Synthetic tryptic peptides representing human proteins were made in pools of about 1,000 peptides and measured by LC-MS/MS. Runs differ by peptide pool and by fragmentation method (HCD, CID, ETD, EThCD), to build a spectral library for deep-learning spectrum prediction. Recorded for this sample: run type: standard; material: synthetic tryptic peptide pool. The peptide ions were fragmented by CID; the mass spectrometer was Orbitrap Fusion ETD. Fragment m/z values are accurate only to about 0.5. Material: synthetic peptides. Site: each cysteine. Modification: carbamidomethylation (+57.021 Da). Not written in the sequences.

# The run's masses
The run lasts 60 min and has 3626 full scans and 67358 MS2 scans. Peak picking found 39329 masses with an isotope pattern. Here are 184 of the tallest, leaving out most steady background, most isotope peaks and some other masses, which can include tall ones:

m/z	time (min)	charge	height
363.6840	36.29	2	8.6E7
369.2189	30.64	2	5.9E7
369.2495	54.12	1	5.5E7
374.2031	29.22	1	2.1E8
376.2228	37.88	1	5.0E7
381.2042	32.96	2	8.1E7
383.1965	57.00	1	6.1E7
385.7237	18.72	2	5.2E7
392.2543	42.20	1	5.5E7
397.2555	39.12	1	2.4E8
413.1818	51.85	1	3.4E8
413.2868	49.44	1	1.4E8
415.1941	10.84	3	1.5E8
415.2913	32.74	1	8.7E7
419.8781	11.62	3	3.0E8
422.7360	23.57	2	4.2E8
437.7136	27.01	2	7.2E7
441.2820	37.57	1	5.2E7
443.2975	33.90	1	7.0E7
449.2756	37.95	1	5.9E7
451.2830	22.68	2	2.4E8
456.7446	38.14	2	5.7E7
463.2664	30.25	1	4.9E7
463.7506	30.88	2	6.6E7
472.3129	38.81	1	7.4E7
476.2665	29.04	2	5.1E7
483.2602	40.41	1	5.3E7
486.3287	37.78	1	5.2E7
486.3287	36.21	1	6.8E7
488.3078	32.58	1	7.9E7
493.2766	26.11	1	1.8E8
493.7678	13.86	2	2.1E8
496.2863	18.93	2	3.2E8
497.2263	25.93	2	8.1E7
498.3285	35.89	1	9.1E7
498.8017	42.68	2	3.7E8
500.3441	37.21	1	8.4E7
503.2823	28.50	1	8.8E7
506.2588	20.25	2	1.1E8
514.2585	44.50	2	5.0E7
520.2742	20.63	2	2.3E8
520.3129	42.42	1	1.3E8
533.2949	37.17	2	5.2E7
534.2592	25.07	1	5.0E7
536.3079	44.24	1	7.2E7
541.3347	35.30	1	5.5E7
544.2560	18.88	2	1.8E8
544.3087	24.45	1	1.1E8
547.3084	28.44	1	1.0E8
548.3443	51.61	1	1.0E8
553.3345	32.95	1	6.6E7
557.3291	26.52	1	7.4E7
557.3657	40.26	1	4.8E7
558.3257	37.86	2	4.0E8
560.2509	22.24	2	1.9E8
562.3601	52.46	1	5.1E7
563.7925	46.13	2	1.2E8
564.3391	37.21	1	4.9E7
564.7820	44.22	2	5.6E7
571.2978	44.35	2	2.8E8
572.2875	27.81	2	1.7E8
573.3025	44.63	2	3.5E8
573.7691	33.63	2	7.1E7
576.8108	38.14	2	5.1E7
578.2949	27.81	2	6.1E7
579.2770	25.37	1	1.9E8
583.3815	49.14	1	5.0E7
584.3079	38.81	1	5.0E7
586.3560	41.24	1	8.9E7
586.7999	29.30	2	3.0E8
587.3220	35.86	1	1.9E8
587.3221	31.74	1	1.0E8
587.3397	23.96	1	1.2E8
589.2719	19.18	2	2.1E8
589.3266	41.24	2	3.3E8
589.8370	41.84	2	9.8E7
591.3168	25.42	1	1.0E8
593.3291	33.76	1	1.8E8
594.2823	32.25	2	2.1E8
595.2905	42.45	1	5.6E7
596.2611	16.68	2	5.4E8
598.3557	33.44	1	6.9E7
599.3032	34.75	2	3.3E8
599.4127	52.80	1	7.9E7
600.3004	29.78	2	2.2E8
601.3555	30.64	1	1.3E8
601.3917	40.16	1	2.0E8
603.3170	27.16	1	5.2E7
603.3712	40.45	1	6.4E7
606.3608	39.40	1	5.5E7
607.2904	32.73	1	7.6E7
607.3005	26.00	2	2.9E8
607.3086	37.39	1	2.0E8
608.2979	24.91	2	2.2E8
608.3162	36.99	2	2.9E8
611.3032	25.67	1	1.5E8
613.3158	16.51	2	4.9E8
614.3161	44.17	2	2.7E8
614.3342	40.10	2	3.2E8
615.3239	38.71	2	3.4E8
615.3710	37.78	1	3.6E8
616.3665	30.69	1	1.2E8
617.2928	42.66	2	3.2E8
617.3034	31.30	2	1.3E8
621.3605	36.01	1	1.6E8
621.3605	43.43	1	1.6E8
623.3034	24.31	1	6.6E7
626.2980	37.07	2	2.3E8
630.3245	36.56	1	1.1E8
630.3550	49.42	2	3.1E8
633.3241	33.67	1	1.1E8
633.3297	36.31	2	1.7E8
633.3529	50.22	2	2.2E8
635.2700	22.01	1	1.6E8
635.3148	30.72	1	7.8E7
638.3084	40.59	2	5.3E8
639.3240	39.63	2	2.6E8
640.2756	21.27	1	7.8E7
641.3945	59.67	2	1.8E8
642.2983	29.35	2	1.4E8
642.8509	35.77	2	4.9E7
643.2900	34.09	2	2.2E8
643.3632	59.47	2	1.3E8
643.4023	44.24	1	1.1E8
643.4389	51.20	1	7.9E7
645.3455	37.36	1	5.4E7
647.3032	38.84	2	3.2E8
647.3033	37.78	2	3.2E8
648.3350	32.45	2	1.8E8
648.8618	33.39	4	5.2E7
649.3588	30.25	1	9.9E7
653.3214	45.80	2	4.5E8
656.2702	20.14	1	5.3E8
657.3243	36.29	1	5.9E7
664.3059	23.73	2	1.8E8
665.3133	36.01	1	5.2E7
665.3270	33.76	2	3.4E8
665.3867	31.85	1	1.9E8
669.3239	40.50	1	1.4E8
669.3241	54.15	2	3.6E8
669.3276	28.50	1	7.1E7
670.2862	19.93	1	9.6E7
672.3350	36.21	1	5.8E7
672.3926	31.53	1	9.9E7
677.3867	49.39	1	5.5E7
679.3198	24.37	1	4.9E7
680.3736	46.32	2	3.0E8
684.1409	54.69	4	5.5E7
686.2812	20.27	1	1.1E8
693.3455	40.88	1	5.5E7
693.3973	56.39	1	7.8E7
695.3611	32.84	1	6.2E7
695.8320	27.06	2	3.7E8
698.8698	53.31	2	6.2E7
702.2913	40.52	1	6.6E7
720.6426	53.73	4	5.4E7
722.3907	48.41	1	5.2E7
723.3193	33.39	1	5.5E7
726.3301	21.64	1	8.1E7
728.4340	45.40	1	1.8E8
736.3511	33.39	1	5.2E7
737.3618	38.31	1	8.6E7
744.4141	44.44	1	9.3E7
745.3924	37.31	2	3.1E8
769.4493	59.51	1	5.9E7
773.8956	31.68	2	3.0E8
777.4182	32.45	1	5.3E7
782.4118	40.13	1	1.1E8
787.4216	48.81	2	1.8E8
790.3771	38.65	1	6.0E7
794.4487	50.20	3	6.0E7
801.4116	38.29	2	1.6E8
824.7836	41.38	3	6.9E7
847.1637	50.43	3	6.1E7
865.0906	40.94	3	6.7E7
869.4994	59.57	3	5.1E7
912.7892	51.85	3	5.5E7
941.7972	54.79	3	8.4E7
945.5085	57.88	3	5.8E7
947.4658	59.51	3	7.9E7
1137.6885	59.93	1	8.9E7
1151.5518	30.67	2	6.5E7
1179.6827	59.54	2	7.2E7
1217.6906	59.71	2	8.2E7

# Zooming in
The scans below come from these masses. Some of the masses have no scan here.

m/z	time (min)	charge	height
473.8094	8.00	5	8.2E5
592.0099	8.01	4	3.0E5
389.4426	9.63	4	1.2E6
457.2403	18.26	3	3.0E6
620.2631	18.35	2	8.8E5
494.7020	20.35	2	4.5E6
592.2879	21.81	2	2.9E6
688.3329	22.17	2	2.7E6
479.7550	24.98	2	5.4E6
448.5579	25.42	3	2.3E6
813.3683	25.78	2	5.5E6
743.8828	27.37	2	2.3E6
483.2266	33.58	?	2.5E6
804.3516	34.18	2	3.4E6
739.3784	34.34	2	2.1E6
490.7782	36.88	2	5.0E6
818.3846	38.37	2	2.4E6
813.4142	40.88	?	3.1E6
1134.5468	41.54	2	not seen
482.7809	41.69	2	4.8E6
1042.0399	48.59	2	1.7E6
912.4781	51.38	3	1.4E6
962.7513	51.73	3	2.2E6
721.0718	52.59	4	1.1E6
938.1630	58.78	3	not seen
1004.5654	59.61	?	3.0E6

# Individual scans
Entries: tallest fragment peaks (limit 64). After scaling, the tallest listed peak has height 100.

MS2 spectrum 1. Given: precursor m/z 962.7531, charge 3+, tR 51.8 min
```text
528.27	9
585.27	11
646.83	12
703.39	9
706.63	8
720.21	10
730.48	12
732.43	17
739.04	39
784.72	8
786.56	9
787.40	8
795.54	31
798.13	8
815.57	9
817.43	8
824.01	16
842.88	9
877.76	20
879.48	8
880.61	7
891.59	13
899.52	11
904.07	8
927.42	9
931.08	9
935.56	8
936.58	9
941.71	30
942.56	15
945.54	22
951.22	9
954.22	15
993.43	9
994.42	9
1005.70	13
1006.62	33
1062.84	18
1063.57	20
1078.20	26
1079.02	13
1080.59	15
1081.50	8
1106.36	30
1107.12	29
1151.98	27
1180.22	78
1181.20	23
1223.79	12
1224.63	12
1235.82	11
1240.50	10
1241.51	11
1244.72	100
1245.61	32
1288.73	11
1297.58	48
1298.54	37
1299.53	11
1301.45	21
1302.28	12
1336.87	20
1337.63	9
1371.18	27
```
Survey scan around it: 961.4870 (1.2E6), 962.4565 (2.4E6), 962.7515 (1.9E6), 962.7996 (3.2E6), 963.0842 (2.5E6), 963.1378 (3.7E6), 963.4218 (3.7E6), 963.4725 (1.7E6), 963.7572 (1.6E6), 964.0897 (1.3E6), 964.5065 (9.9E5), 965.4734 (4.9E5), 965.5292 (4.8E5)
Annotation:
- y4, 528.27
- y5 +G, 585.27
- y6 +F, 732.43
- y7 +F, 879.48
- y8 +N, 993.43
- y9 +S, 1080.59
- y10 +C, 1240.50
- y11 +G, 1297.58
- y14 2+ +IAL, 798.13
- b11 2+, 646.83
- b12 2+ +I, 703.39
- b13 2+ +A, 739.04
- b14 2+ +L, 795.54
- b15 2+ +G, 824.01
- b16 2+ +C, 904.07
- b19 2+ +SNF, 1078.20
- b21 2+ +FG, 1180.22
- b22 2+ +S, 1223.79
- y9 iso1, 1081.50
- y11 iso1, 1298.54
Possible peptides:
#1 HGYDVDSNQEM(ox)IALGCSNFFGSFFK (confidence 0.99)

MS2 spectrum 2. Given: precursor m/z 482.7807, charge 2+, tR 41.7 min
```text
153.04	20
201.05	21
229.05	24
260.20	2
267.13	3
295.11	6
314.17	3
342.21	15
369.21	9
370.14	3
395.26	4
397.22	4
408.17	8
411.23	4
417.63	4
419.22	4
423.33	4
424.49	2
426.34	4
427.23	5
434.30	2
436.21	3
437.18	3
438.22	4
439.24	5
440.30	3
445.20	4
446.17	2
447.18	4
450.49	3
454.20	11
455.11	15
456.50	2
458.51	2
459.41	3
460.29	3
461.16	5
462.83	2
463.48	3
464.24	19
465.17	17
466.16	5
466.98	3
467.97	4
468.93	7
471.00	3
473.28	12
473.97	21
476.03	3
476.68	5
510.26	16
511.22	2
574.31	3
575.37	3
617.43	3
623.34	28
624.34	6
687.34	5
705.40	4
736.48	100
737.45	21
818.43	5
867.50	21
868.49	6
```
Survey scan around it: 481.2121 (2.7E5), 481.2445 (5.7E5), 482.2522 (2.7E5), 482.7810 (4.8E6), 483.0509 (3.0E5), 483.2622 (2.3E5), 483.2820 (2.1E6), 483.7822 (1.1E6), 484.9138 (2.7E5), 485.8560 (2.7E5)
Annotation:
- y2 +LK, 260.20
- y3 +Y, 423.33
- y4 +S, 510.26
- y5 +I, 623.34
- y6 +L, 736.48
- y6 2+, 369.21
- y7 +M, 867.50
- b2 +PM, 229.05
- b3 +L, 342.21
- b4 +I, 455.11
- b6 +SY, 705.40
- b7 +L, 818.43
- b4-H2O, 437.18
- b6-H2O, 687.34
- a2, 201.05
- a3, 314.17
- a4, 427.23
- p-H2O 2+, 473.97
- y4 iso1, 511.22
- y5 iso1, 624.34
- y6 iso1, 737.45
- y7 iso1, 868.49
Possible peptides:
#1 PMLISYLK (confidence 0.99)

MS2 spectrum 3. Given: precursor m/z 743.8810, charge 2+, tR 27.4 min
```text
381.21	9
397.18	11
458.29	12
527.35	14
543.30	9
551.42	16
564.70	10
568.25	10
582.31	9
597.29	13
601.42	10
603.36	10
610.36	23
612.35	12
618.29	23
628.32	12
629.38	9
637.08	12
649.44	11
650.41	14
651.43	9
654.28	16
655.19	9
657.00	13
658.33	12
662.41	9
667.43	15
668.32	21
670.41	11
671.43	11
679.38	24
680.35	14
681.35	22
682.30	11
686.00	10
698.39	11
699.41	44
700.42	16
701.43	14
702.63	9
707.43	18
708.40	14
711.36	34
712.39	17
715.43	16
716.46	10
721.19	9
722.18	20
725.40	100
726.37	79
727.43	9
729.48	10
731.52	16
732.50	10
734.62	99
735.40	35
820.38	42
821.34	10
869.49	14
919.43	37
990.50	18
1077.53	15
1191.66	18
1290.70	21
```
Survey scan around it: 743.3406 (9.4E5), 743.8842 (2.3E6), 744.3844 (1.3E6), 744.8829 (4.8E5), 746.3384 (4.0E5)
Annotation:
- y4, 458.29
- y5 +C, 618.29
- y7 +SD, 820.38
- y8 +V, 919.43
- y9 +A, 990.50
- y10 +S, 1077.53
- y11 +N, 1191.66
- y12 +V, 1290.70
- b6, 568.25
- b7 +V, 667.43
- b9 +SD, 869.49
- b7-H2O, 649.44
- b7-NH3, 650.41
- p-H2O 2+, 734.62
- y7 iso1, 821.34
Possible peptides:
#1 PVVNSAVSDCPTLK (confidence 0.99)

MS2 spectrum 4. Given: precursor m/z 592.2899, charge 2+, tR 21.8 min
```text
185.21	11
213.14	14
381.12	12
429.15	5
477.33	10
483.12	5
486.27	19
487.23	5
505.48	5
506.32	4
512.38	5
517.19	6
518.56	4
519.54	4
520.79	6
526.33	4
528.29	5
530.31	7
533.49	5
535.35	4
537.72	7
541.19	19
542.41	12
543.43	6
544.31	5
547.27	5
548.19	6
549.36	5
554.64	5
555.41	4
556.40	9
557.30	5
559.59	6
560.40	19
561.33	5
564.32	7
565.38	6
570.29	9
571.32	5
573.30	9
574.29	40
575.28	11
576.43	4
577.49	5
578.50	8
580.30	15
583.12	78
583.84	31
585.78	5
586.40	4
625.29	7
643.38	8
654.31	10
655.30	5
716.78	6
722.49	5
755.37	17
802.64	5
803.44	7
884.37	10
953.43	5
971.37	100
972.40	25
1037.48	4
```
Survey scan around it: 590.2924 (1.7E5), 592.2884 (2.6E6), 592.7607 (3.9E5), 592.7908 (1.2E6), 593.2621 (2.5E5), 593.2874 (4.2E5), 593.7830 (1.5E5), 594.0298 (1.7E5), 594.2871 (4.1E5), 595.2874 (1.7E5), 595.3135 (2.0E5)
Annotation:
- y3 +SM(ox)K, 381.12
- y4 +C, 541.19
- y5 +L, 654.31
- y6 +T, 755.37
- y7 +E, 884.37
- y8 +S, 971.37
- y8 2+, 486.27
- b2 +VI, 213.14
- b4 +SE, 429.15
- b5 +T, 530.31
- b6 +L, 643.38
- b7 +C, 803.44
- b9 +SM(ox), 1037.48
- y8-H2O, 953.43
- y8-H2O 2+, 477.33
- b6-H2O, 625.29
- a2, 185.21
- p-H2O 2+, 583.12
- y5 iso1, 655.30
- y8 iso1, 972.40
Possible peptides:
#1 VISETLCSM(ox)K (confidence 0.99)

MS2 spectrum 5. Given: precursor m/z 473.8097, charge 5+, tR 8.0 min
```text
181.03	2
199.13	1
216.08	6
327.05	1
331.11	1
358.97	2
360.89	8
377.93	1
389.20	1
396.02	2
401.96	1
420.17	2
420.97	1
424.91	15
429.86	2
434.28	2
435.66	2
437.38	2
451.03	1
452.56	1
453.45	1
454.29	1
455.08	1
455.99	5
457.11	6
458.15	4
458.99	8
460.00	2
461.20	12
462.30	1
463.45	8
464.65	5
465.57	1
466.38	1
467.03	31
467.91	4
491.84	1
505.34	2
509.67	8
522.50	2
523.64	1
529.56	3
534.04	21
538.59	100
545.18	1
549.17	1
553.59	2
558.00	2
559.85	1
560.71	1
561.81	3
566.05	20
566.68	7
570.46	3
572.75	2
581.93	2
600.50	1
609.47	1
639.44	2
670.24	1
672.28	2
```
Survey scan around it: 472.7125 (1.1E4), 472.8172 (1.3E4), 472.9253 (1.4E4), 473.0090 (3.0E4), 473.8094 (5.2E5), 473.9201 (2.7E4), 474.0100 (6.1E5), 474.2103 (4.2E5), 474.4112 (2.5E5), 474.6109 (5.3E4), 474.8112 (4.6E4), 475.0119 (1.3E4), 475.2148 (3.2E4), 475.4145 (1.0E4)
Annotation:
- y10 2+, 581.93
- y11 2+ +D, 639.44
- y14 3+ +PSH, 534.04
- y15 3+ +P, 566.05
- b2 +SQ, 216.08
Possible peptides:
#1 SQDSDHPPSHDTQPGEHQKTH (confidence 0.99)

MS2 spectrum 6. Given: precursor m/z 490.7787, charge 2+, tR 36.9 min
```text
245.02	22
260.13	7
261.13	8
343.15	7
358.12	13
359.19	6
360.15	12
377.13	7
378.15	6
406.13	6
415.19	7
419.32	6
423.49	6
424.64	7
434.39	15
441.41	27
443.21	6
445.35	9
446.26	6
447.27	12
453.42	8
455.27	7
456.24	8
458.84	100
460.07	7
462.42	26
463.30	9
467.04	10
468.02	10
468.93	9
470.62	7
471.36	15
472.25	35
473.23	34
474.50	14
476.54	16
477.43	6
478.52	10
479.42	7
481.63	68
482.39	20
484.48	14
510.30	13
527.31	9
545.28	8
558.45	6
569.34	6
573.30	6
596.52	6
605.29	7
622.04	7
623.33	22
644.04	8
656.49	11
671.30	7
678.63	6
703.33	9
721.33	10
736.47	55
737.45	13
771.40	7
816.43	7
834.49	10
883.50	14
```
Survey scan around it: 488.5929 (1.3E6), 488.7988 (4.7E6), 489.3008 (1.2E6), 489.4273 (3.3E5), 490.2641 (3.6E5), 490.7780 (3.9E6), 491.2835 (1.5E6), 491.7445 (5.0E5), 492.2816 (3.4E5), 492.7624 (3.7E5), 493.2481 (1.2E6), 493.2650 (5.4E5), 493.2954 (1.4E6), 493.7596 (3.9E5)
Relative to scan 2, the neutral mass is about 16.00 Da heavier. Shared peaks include that scan's y2, y4, y5 and y6. Moved by the same mass: that scan's b2 to 245.02, b3 to 358.12, b4 to 471.36, b6 to 721.33, b7 to 834.49.
Annotation:
- y2 +LK, 260.13
- y4 +SY, 510.30
- y5 +I, 623.33
- y6 +L, 736.47
- y7 +M(ox), 883.50
- b2 +PM(ox), 245.02
- b3 +L, 358.12
- b4 +I, 471.36
- b6 +SY, 721.33
- b7 +L, 834.49
- y5-H2O, 605.29
- b6-H2O, 703.33
- b7-H2O, 816.43
- p-H2O 2+, 481.63
- y6 iso1, 737.45
Possible peptides:
#1 PM(ox)LISYLK (confidence 0.99)

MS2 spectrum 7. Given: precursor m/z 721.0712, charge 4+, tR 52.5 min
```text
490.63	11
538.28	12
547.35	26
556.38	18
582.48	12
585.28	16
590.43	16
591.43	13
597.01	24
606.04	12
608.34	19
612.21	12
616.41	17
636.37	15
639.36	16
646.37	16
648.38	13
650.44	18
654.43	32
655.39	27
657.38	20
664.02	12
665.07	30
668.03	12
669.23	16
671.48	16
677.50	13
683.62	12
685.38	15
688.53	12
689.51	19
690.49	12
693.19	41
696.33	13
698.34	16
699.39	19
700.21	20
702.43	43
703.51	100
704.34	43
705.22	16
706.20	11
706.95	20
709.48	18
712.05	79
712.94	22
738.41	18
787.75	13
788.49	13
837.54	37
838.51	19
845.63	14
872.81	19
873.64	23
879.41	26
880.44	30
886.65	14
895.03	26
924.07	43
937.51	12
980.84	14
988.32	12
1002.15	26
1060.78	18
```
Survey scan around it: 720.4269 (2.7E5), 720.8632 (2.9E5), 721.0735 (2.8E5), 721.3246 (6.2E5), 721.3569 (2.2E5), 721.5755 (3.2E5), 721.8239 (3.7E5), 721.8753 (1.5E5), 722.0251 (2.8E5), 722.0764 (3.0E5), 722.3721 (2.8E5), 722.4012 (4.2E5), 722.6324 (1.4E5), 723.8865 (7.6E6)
Annotation:
- y5, 585.28
- y7 +FM(ox), 879.41
- y13 2+, 738.41
- y15 2+ +DV, 845.63
- y16 2+ +V, 895.03
- b9 2+, 547.35
- b10 2+ +V, 597.01
- b15 2+, 837.54
- b16 2+ +A, 872.81
- b17 2+ +E, 937.51
- b18 2+ +E, 1002.15
- b11 2+ or y11 2+, 654.43
Possible peptides:
#1 HHEGVEMCLVDVPAVAEEFM(ox)SM(ox)FGK (confidence 0.99)

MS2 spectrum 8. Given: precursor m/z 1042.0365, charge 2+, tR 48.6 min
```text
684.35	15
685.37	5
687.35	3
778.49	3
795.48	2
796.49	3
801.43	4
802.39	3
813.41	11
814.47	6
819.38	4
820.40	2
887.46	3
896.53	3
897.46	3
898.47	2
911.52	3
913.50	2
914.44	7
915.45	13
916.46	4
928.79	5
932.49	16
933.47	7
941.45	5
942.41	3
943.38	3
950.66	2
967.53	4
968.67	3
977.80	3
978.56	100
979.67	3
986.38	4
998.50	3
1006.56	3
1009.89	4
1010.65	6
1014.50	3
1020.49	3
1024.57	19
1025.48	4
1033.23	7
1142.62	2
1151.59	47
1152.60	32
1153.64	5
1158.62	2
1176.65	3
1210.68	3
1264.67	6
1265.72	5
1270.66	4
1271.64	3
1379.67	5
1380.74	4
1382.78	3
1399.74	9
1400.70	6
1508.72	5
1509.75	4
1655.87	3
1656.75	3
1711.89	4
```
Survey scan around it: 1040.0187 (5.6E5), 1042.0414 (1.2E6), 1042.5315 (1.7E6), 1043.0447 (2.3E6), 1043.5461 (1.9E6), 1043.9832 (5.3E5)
Annotation:
- y6, 684.35
- y7 +E, 813.41
- y8 +Q, 941.45
- y10 +PL, 1151.59
- y11 +L, 1264.67
- y12 +D, 1379.67
- y13 +E, 1508.72
- y14 +F, 1655.87
- b7, 819.38
- b8 +L, 932.49
- b10 +PL, 1142.62
- b11 +Q, 1270.66
- b12 +E, 1399.74
- b15 +PQS, 1711.89
- y7-H2O, 795.48
- b6-NH3, 687.35
- b7-H2O, 801.43
- b8-H2O, 914.44
- b8-NH3, 915.45
- y6 iso1, 685.37
- y7 iso1, 814.47
- b7 iso1, 820.40
- b8-NH3 iso1, 916.46
- b8 iso1, 933.47
- y8 iso1, 942.41
- y10 iso1, 1152.60
- y11 iso1, 1265.72
- b11 iso1, 1271.64
- y12 iso1, 1380.74
- b12 iso1, 1400.70
- y13 iso1, 1509.75
- y14 iso1, 1656.75
Possible peptides:
#1 NISLFEDLPLQEPQSPQK (confidence 0.99)

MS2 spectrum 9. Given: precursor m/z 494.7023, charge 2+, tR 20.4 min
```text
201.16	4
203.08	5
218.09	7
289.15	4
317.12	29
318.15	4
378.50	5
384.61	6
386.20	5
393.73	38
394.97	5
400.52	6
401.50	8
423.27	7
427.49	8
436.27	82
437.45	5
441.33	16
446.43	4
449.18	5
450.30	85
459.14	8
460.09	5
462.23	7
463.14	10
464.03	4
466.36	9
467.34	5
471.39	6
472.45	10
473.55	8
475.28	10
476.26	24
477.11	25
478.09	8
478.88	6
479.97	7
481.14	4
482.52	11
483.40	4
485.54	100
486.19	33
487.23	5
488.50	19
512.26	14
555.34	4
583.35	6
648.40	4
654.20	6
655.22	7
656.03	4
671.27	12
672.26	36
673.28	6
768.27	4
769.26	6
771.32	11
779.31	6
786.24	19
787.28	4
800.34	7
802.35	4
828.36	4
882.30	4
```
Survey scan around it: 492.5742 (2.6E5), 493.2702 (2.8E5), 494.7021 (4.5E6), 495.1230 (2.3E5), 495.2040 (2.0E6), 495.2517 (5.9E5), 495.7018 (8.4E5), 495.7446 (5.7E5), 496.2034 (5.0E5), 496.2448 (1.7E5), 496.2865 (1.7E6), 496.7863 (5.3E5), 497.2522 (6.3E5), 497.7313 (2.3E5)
Annotation:
- y2 +LA, 203.08
- y3 +D, 318.15
- y5 +GH, 512.26
- y6 +C, 672.26
- y7 +V, 771.32
- y7 2+, 386.20
- y8 +G, 828.36
- b2 +CG, 218.09
- b3 +V, 317.12
- b4 +C, 477.11
- b6 +GH, 671.27
- b7 +D, 786.24
- b7 2+, 393.73
- b8 2+ +L, 450.30
- b4-H2O, 459.14
- b7-H2O, 768.27
- a3, 289.15
- a4, 449.18
- p-H2O 2+, 485.54
- b4 iso1, 478.09
- y6 iso1, 673.28
- b7 iso1, 787.28
Possible peptides:
#1 CGVCGHDLA (confidence 0.99)

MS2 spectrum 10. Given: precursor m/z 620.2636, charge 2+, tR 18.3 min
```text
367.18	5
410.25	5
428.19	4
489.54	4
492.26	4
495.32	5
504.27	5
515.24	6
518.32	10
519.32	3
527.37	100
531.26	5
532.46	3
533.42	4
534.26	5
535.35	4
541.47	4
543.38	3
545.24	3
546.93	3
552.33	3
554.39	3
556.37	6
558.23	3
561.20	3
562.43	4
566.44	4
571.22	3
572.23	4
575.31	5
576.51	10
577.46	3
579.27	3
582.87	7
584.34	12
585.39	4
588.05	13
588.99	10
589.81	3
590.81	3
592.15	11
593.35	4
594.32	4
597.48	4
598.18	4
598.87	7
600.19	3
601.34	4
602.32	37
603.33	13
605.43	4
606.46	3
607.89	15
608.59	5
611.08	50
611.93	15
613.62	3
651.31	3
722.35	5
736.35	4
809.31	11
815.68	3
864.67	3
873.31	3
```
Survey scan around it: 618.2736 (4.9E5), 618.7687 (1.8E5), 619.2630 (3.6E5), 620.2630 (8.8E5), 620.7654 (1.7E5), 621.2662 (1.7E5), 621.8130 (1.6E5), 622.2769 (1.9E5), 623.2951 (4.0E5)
Annotation:
- y4, 367.18
- y5 +H, 504.27
- y6 +M(ox), 651.31
- y7 +A, 722.35
- y8 +S, 809.31
- y10 2+ +PF, 527.37
- b5, 518.32
- b7 +AM(ox), 736.35
- b8 +H, 873.31
- p-H2O 2+, 611.08
- b5 iso1, 519.32
Possible peptides:
#1 ADPFSAM(ox)HPGHG (confidence 0.99)

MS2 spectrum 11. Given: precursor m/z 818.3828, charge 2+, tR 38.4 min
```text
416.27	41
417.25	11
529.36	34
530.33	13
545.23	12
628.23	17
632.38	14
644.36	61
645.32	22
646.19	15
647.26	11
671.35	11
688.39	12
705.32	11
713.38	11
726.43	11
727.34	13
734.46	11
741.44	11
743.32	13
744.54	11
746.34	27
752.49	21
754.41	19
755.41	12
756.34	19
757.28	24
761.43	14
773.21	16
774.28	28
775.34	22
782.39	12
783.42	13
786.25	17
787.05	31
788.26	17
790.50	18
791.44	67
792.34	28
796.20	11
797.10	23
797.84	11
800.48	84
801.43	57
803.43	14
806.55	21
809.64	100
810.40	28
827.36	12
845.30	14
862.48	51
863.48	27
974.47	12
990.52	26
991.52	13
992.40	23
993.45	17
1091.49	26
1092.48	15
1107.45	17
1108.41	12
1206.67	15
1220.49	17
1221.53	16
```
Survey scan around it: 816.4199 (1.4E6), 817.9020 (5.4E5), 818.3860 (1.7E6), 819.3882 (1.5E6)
Annotation:
- y4, 416.27
- y5 +I, 529.36
- y6 +D, 644.36
- y7 +F, 791.44
- y8 +A, 862.48
- y9 +Q, 990.52
- y10 +T, 1091.49
- y11 +D, 1206.67
- y14 2+ +GEE, 761.43
- b6, 545.23
- b7 +T, 646.19
- b8 +Q, 774.28
- b9 +A, 845.30
- b10 +F, 992.40
- b11 +D, 1107.45
- b12 +I, 1220.49
- b7-H2O, 628.23
- b8-H2O, 756.34
- b8-NH3, 757.28
- b9-H2O, 827.36
- b10-H2O, 974.47
- p-H2O 2+, 809.64
- y4 iso1, 417.25
- y5 iso1, 530.33
- y6 iso1, 645.32
- y7 iso1, 792.34
- y8 iso1, 863.48
- y9 iso1, 991.52
- b10 iso1, 993.45
- y10 iso1, 1092.48
- b11 iso1, 1108.41
Possible peptides:
#1 GGGEEDTQAFDIGALR (confidence 0.99)

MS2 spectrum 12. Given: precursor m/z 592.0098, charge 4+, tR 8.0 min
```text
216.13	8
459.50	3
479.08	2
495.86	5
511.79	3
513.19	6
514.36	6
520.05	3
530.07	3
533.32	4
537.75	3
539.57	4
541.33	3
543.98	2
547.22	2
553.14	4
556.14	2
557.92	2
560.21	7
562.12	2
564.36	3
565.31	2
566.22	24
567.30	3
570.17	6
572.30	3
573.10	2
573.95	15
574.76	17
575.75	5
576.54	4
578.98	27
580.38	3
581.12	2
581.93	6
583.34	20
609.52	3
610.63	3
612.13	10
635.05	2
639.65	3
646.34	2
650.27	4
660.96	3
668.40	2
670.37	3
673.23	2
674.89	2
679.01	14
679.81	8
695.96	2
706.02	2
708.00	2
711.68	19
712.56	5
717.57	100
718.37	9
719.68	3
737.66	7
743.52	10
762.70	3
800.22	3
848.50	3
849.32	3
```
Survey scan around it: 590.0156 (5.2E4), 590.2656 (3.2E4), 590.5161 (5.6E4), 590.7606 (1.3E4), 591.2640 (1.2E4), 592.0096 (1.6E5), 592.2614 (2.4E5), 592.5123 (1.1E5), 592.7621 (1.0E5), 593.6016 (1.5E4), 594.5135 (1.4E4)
Annotation:
- y4, 513.19
- y5 +H, 650.27
- y15 3+, 566.22
- y18 3+ +SDH, 679.01
- y19 3+ +D, 717.57
- b2 +SQ, 216.13
Possible peptides:
#1 SQDSDHPPSHDTQPGEHQKTH (confidence 0.99)

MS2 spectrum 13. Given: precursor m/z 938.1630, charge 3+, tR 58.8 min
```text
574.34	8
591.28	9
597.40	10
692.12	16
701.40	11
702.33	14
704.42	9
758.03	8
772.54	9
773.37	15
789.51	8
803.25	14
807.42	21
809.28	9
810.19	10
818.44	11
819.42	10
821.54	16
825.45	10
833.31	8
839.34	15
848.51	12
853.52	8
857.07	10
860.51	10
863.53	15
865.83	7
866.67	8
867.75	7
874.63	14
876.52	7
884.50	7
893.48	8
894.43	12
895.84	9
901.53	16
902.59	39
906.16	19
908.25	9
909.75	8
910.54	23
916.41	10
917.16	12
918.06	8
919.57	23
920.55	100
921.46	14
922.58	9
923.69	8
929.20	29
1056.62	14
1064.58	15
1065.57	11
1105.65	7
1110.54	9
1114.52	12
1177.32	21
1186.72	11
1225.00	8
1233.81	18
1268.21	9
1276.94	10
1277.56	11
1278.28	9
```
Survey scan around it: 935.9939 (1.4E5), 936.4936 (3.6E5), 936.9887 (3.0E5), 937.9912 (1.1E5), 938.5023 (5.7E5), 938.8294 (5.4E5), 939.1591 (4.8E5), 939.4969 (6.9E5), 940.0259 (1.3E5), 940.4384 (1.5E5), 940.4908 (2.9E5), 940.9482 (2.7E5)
Annotation:
- y6, 701.40
- y7 +A, 772.54
- y8 +E, 901.53
- y9 +Y, 1064.58
- b18 2+, 1056.62
- b20 2+ +IQ, 1177.32
- b21 2+ +L, 1233.81
- y8-NH3, 884.50
- b15-H2O 2+, 865.83
- b14 2+ or y14 2+, 818.44
- y9 iso1, 1065.57
Possible peptides:
#1 ILM(ox)EEKSPSFQLESLYEAIQLSLK (confidence 0.90)

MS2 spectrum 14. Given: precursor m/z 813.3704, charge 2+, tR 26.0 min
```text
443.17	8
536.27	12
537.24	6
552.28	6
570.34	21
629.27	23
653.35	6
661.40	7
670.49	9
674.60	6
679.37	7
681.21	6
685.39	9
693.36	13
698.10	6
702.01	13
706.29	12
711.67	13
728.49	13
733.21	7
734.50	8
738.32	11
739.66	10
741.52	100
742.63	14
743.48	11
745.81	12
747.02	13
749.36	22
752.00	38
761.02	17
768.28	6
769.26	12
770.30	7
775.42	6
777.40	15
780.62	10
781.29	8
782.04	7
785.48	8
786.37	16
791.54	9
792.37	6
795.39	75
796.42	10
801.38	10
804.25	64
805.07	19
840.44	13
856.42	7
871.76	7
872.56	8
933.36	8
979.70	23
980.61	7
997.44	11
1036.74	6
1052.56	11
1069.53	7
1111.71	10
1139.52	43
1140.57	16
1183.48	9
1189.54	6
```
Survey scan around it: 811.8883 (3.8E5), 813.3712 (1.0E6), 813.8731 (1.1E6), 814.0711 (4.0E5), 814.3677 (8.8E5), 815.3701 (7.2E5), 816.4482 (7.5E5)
Annotation:
- y4, 443.17
- y6 +SV, 629.27
- y7 +V, 728.49
- y8 +Q, 856.42
- y11 +PGE, 1139.52
- y11 2+, 570.34
- b9, 997.44
- b11 +SV, 1183.48
- p-H2O 2+, 804.25
- y11 iso1, 1140.57
Possible peptides:
#1 ELDEPGEQVSVHTGE (confidence 0.99)

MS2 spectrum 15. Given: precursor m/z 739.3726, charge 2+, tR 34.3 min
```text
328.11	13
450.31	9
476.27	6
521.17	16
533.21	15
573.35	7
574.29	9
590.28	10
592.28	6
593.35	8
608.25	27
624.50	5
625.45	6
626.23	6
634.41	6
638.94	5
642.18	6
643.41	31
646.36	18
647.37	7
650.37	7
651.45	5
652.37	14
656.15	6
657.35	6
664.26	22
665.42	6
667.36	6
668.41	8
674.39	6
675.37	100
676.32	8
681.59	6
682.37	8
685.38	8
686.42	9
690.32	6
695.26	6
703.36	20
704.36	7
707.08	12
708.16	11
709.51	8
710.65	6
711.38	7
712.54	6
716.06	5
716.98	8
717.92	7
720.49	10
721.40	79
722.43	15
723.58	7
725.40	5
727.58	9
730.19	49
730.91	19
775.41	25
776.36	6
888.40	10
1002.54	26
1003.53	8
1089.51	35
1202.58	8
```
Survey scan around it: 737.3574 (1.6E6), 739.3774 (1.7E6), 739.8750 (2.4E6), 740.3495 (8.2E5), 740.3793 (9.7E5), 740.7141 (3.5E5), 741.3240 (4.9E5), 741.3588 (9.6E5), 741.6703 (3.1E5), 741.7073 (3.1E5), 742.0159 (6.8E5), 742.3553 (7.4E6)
Annotation:
- y5, 533.21
- y6 +L, 646.36
- y7 +E, 775.41
- y8 +L, 888.40
- y9 +N, 1002.54
- y10 +S, 1089.51
- y12 2+ +TL, 652.37
- b5, 476.27
- b6 +N, 590.28
- b7 +L, 703.36
- y12-H2O 2+, 643.41
- b6-NH3, 573.35
- b7-H2O, 685.38
- b7-NH3, 686.42
- a7, 675.37
- p-H2O 2+, 730.19
- y6 iso1, 647.37
- b7 iso1, 704.36
- y7 iso1, 776.36
- y9 iso1, 1003.53
Possible peptides:
#1 SSTLSNLELDAAEK (confidence 0.99)

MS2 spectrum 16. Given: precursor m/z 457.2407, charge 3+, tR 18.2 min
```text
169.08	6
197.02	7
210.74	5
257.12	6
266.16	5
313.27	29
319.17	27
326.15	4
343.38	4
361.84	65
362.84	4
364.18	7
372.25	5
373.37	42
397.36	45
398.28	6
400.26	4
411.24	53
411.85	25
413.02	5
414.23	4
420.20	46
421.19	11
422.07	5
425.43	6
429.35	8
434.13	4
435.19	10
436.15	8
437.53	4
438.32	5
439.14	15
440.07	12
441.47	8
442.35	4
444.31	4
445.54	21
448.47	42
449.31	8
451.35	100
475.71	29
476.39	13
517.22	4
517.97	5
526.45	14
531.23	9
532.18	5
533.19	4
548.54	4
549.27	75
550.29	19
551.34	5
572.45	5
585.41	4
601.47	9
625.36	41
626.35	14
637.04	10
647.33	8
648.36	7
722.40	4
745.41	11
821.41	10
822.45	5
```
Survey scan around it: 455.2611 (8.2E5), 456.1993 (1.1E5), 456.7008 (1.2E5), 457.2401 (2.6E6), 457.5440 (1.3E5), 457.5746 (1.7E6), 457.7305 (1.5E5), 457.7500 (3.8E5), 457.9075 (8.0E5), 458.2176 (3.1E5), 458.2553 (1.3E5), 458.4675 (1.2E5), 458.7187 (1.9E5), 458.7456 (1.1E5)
Annotation:
- y3 +GSR, 319.17
- y4 +T, 420.20
- y5 +E, 549.27
- y7 +PV, 745.41
- y7 2+, 373.37
- y10 2+ +RLE, 572.45
- y11 2+ +E, 637.04
- b5, 625.36
- b5 2+, 313.27
- b6 +P, 722.40
- b6 2+, 361.84
- b7 +V, 821.41
- b7 2+, 411.24
- b8 2+ +E, 475.71
- b9 2+ +T, 526.45
- y5-H2O, 531.23
- p-H2O 3+, 451.35
- y4 iso1, 421.19
- y5 iso1, 550.29
- b5 iso1, 626.35
- b7 iso1, 822.45
Possible peptides:
#1 PERLEPVETGSR (confidence 0.99)

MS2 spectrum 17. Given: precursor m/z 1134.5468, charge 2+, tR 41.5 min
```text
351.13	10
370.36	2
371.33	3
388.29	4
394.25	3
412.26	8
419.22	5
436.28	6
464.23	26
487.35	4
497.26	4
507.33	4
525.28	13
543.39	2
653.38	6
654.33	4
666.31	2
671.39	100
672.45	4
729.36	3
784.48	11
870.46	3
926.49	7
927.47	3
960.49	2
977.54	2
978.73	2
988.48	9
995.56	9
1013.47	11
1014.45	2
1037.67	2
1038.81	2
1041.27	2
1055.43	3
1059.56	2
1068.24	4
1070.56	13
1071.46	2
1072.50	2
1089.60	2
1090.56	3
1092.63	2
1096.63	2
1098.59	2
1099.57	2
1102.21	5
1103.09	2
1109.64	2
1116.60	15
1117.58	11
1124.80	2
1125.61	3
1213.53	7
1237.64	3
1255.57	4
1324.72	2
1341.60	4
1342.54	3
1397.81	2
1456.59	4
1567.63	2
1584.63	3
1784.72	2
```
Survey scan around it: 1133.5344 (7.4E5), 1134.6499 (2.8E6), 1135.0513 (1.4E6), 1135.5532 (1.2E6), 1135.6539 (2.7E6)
Annotation:
- y9, 926.49
- y10 +S, 1013.47
- y12 +AE, 1213.53
- y14 +GA, 1341.60
- y14 2+, 671.39
- y15 +D, 1456.59
- y16 +Q, 1584.63
- b9, 927.47
- b11 +GA, 1055.43
- b13 +AE, 1255.57
- y10-H2O, 995.56
- b13-H2O, 1237.64
- a8, 784.48
- a12, 1098.59
- p-H2O 2+, 1125.61
- y10 iso1, 1014.45
Possible peptides:
#1 GEILASLQDGAAESPYGHPAGID (confidence 0.90)

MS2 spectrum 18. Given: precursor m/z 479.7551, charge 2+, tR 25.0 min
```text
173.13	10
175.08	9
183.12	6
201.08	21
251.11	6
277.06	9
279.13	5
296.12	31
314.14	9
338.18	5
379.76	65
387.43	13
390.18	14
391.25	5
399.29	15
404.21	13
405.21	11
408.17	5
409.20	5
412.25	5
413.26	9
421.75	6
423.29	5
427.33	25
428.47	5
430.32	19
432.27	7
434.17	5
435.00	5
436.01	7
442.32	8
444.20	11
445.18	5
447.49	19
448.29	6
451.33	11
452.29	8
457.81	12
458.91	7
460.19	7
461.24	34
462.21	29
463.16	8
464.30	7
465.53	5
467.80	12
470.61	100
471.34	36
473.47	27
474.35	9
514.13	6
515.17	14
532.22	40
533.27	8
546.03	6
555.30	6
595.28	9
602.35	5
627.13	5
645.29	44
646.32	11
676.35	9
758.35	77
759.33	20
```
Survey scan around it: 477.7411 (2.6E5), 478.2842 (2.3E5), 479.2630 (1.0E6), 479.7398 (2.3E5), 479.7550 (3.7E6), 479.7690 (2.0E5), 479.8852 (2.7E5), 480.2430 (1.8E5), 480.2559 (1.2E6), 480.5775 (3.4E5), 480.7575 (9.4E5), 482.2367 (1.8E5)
Annotation:
- y3 +M(ox)TH, 404.21
- y4 +Q, 532.22
- y5 +I, 645.29
- y6 +L, 758.35
- y6 2+, 379.76
- y7 2+ +T, 430.32
- b2 +VT, 201.08
- b3 +L, 314.14
- b4 +I, 427.33
- b5 +Q, 555.30
- y4-H2O, 514.13
- y4-NH3, 515.17
- b2-H2O, 183.12
- b3-H2O, 296.12
- b4-H2O, 409.20
- a2, 173.13
- a4, 399.29
- p-H2O 2+, 470.61
- b4 iso1, 428.47
- y4 iso1, 533.27
- y5 iso1, 646.32
- y6 iso1, 759.33
Possible peptides:
#1 VTLIQM(ox)TH (confidence 0.99)

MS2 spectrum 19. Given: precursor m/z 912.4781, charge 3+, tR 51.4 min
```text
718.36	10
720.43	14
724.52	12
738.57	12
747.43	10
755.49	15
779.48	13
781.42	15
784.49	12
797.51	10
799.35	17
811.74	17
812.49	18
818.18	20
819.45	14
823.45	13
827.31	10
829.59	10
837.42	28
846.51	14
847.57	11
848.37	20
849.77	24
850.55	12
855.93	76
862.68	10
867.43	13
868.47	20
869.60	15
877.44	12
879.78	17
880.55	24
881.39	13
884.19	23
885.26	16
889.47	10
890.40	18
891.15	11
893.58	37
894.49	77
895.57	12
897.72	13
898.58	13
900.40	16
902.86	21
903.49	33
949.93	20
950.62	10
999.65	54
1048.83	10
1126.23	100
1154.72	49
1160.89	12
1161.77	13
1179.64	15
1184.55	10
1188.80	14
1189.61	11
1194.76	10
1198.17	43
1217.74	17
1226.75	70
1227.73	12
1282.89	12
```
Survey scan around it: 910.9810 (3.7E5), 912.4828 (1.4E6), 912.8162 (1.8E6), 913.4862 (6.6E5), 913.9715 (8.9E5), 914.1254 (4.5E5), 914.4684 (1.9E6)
Annotation:
- y7, 779.48
- y13 2+, 755.49
- y15 2+ +YL, 893.58
- y16 2+ +L, 949.93
- y17 2+ +V, 999.65
- y20 2+ +PGV, 1126.23
- y21 2+ +G, 1154.72
- y22 2+ +S, 1198.17
- y24 3+ +LG, 855.93
- b10, 837.42
- b11 +L, 950.62
- b9-H2O, 720.43
- b10-H2O, 819.45
- b13 or y23 2+, 1226.75
Possible peptides:
#1 GLLGSGPGVVLYLCPEALCGQTFAKK (confidence 0.90)

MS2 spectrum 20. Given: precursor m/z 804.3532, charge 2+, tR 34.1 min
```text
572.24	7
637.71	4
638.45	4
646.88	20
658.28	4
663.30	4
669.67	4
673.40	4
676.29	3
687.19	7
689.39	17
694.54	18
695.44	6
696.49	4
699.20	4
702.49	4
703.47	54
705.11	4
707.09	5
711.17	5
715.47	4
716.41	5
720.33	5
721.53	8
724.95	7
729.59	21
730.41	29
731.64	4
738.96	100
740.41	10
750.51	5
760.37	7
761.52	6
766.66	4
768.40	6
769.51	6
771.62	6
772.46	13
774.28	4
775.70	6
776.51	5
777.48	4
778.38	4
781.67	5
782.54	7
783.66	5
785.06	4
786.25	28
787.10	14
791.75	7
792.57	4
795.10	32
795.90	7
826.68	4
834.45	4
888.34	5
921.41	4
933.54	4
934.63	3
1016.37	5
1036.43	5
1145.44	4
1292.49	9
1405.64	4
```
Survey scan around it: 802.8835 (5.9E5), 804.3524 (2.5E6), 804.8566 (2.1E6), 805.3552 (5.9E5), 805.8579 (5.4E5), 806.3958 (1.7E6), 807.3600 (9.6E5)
Relative to scan 1, the neutral mass is about 1278.55 Da lighter. Shared peaks include scan 1's b11 2+, b12 2+ and b13 2+.
Annotation:
- y6, 720.33
- y7 +N, 834.45
- y8 +S, 921.41
- y9 +D, 1036.43
- b5, 572.24
- b6 +D, 687.19
- b7 +S, 774.28
- b8 +N, 888.34
- b9 +Q, 1016.37
- b10 +E, 1145.44
- b11 +M(ox), 1292.49
- b11 2+, 646.88
- b12 +I, 1405.64
- b12 2+, 703.47
- b13 2+ +A, 738.96
- p-H2O 2+, 795.10
Possible peptides:
#1 HGYDVDSNQEM(ox)IAL (confidence 0.99)

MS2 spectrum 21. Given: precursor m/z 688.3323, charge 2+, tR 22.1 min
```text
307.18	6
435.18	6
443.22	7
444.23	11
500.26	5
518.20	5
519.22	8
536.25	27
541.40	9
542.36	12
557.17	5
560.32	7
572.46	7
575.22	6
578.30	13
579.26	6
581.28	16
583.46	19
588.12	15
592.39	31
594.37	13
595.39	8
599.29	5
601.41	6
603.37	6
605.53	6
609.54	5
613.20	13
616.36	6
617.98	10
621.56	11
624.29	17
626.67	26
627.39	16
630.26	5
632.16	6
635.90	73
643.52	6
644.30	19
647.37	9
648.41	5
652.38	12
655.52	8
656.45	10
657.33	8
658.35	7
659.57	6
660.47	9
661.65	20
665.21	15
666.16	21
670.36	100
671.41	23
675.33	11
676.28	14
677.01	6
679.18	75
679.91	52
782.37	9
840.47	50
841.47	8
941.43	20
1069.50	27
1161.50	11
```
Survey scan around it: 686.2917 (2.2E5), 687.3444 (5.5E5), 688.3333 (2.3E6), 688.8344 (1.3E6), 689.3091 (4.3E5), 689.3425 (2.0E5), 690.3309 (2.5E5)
Annotation:
- y3 +NSS, 307.18
- y4 +Q, 435.18
- y5 +T, 536.25
- y7 +VF, 782.37
- y11, 1161.50
- y11 2+, 581.28
- b6, 594.37
- b8 +VF, 840.47
- b9 +T, 941.43
- b10 +Q, 1069.50
- b11 2+ +N, 592.39
- b12 2+ +S, 635.90
- y5-H2O, 518.20
- y5-NH3, 519.22
- b7-H2O, 675.33
- b7-NH3, 676.28
- p-H2O 2+, 679.18
- b8 iso1, 841.47
Possible peptides:
#1 TIGHGQVFTQNSS (confidence 0.99)

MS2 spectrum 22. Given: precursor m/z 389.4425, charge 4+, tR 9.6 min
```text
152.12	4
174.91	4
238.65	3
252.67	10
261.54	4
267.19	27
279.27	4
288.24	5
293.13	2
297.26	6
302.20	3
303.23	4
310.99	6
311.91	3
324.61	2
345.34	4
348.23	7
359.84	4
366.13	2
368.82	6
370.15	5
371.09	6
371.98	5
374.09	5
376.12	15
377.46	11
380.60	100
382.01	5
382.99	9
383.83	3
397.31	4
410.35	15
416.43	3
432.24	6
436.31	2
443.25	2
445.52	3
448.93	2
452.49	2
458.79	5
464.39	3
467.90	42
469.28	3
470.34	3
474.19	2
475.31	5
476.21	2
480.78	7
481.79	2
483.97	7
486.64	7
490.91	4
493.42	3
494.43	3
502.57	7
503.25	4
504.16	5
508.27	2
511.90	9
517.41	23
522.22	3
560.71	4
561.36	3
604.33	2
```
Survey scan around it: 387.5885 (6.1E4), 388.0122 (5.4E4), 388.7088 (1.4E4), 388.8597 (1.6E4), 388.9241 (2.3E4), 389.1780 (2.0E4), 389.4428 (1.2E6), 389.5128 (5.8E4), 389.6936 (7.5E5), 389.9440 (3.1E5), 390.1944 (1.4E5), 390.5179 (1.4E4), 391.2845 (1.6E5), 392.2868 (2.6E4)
Annotation:
- y9 2+, 517.41
- b5, 522.22
- y8 2+ or b9 2+, 467.90
Possible peptides:
#1 SMESSVLLSMSIDR (confidence 0.55)
#2 another sequence or form (confidence 0.45)

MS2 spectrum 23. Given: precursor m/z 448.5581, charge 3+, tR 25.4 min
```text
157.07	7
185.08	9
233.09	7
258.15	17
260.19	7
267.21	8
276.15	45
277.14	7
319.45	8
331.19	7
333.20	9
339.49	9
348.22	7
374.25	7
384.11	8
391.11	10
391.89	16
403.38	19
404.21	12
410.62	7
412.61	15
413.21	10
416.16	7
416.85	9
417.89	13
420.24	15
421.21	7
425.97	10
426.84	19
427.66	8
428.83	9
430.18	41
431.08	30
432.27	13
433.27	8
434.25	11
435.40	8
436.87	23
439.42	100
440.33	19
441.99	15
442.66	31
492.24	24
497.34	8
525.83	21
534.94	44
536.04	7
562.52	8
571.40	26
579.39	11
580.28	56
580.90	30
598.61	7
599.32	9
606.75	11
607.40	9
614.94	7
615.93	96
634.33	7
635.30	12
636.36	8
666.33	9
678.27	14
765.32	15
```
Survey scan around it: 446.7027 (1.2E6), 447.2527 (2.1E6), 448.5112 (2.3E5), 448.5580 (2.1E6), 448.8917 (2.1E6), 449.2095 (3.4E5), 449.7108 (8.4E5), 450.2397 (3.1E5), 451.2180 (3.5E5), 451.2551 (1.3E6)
Annotation:
- y2 +EK, 276.15
- y3 +D, 391.11
- y4 +T, 492.24
- y5 +W, 678.27
- y6 +S, 765.32
- y7 2+ +L, 439.42
- y10 2+ +GHS, 580.28
- y11 2+ +A, 615.93
- b2 +LA, 185.08
- b6, 579.39
- b7 +S, 666.33
- b8 2+ +W, 426.84
- b10 2+ +TD, 534.94
- b11 2+ +E, 599.32
- y2-H2O, 258.15
- b8-H2O 2+, 417.89
- a2, 157.07
- p-H2O 3+, 442.66
Possible peptides:
#1 LAGHSLSWTDEK (confidence 0.99)

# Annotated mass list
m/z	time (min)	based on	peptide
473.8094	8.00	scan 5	SQDSDHPPSHDTQPGEHQKTH
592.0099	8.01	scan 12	SQDSDHPPSHDTQPGEHQKTH
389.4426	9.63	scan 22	SMESSVLLSMSIDR (uncertain)
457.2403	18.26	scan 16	PERLEPVETGSR
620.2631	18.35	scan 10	ADPFSAM(ox)HPGHG
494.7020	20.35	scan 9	CGVCGHDLA
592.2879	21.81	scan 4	VISETLCSM(ox)K
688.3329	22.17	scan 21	TIGHGQVFTQNSS
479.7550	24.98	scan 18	VTLIQM(ox)TH
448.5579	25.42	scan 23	LAGHSLSWTDEK
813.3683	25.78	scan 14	ELDEPGEQVSVHTGE
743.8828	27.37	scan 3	PVVNSAVSDCPTLK
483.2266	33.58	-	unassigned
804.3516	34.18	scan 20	HGYDVDSNQEM(ox)IAL
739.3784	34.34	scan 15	SSTLSNLELDAAEK
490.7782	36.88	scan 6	PM(ox)LISYLK
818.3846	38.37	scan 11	GGGEEDTQAFDIGALR
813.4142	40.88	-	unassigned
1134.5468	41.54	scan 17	GEILASLQDGAAESPYGHPAGID
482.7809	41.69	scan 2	PMLISYLK
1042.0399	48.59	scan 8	NISLFEDLPLQEPQSPQK
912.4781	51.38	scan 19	GLLGSGPGVVLYLCPEALCGQTFAKK
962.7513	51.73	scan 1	HGYDVDSNQEM(ox)IALGCSNFFGSFFK
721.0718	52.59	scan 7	HHEGVEMCLVDVPAVAEEFM(ox)SM(ox)FGK
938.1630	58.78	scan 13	ILM(ox)EEKSPSFQLESLYEAIQLSLK
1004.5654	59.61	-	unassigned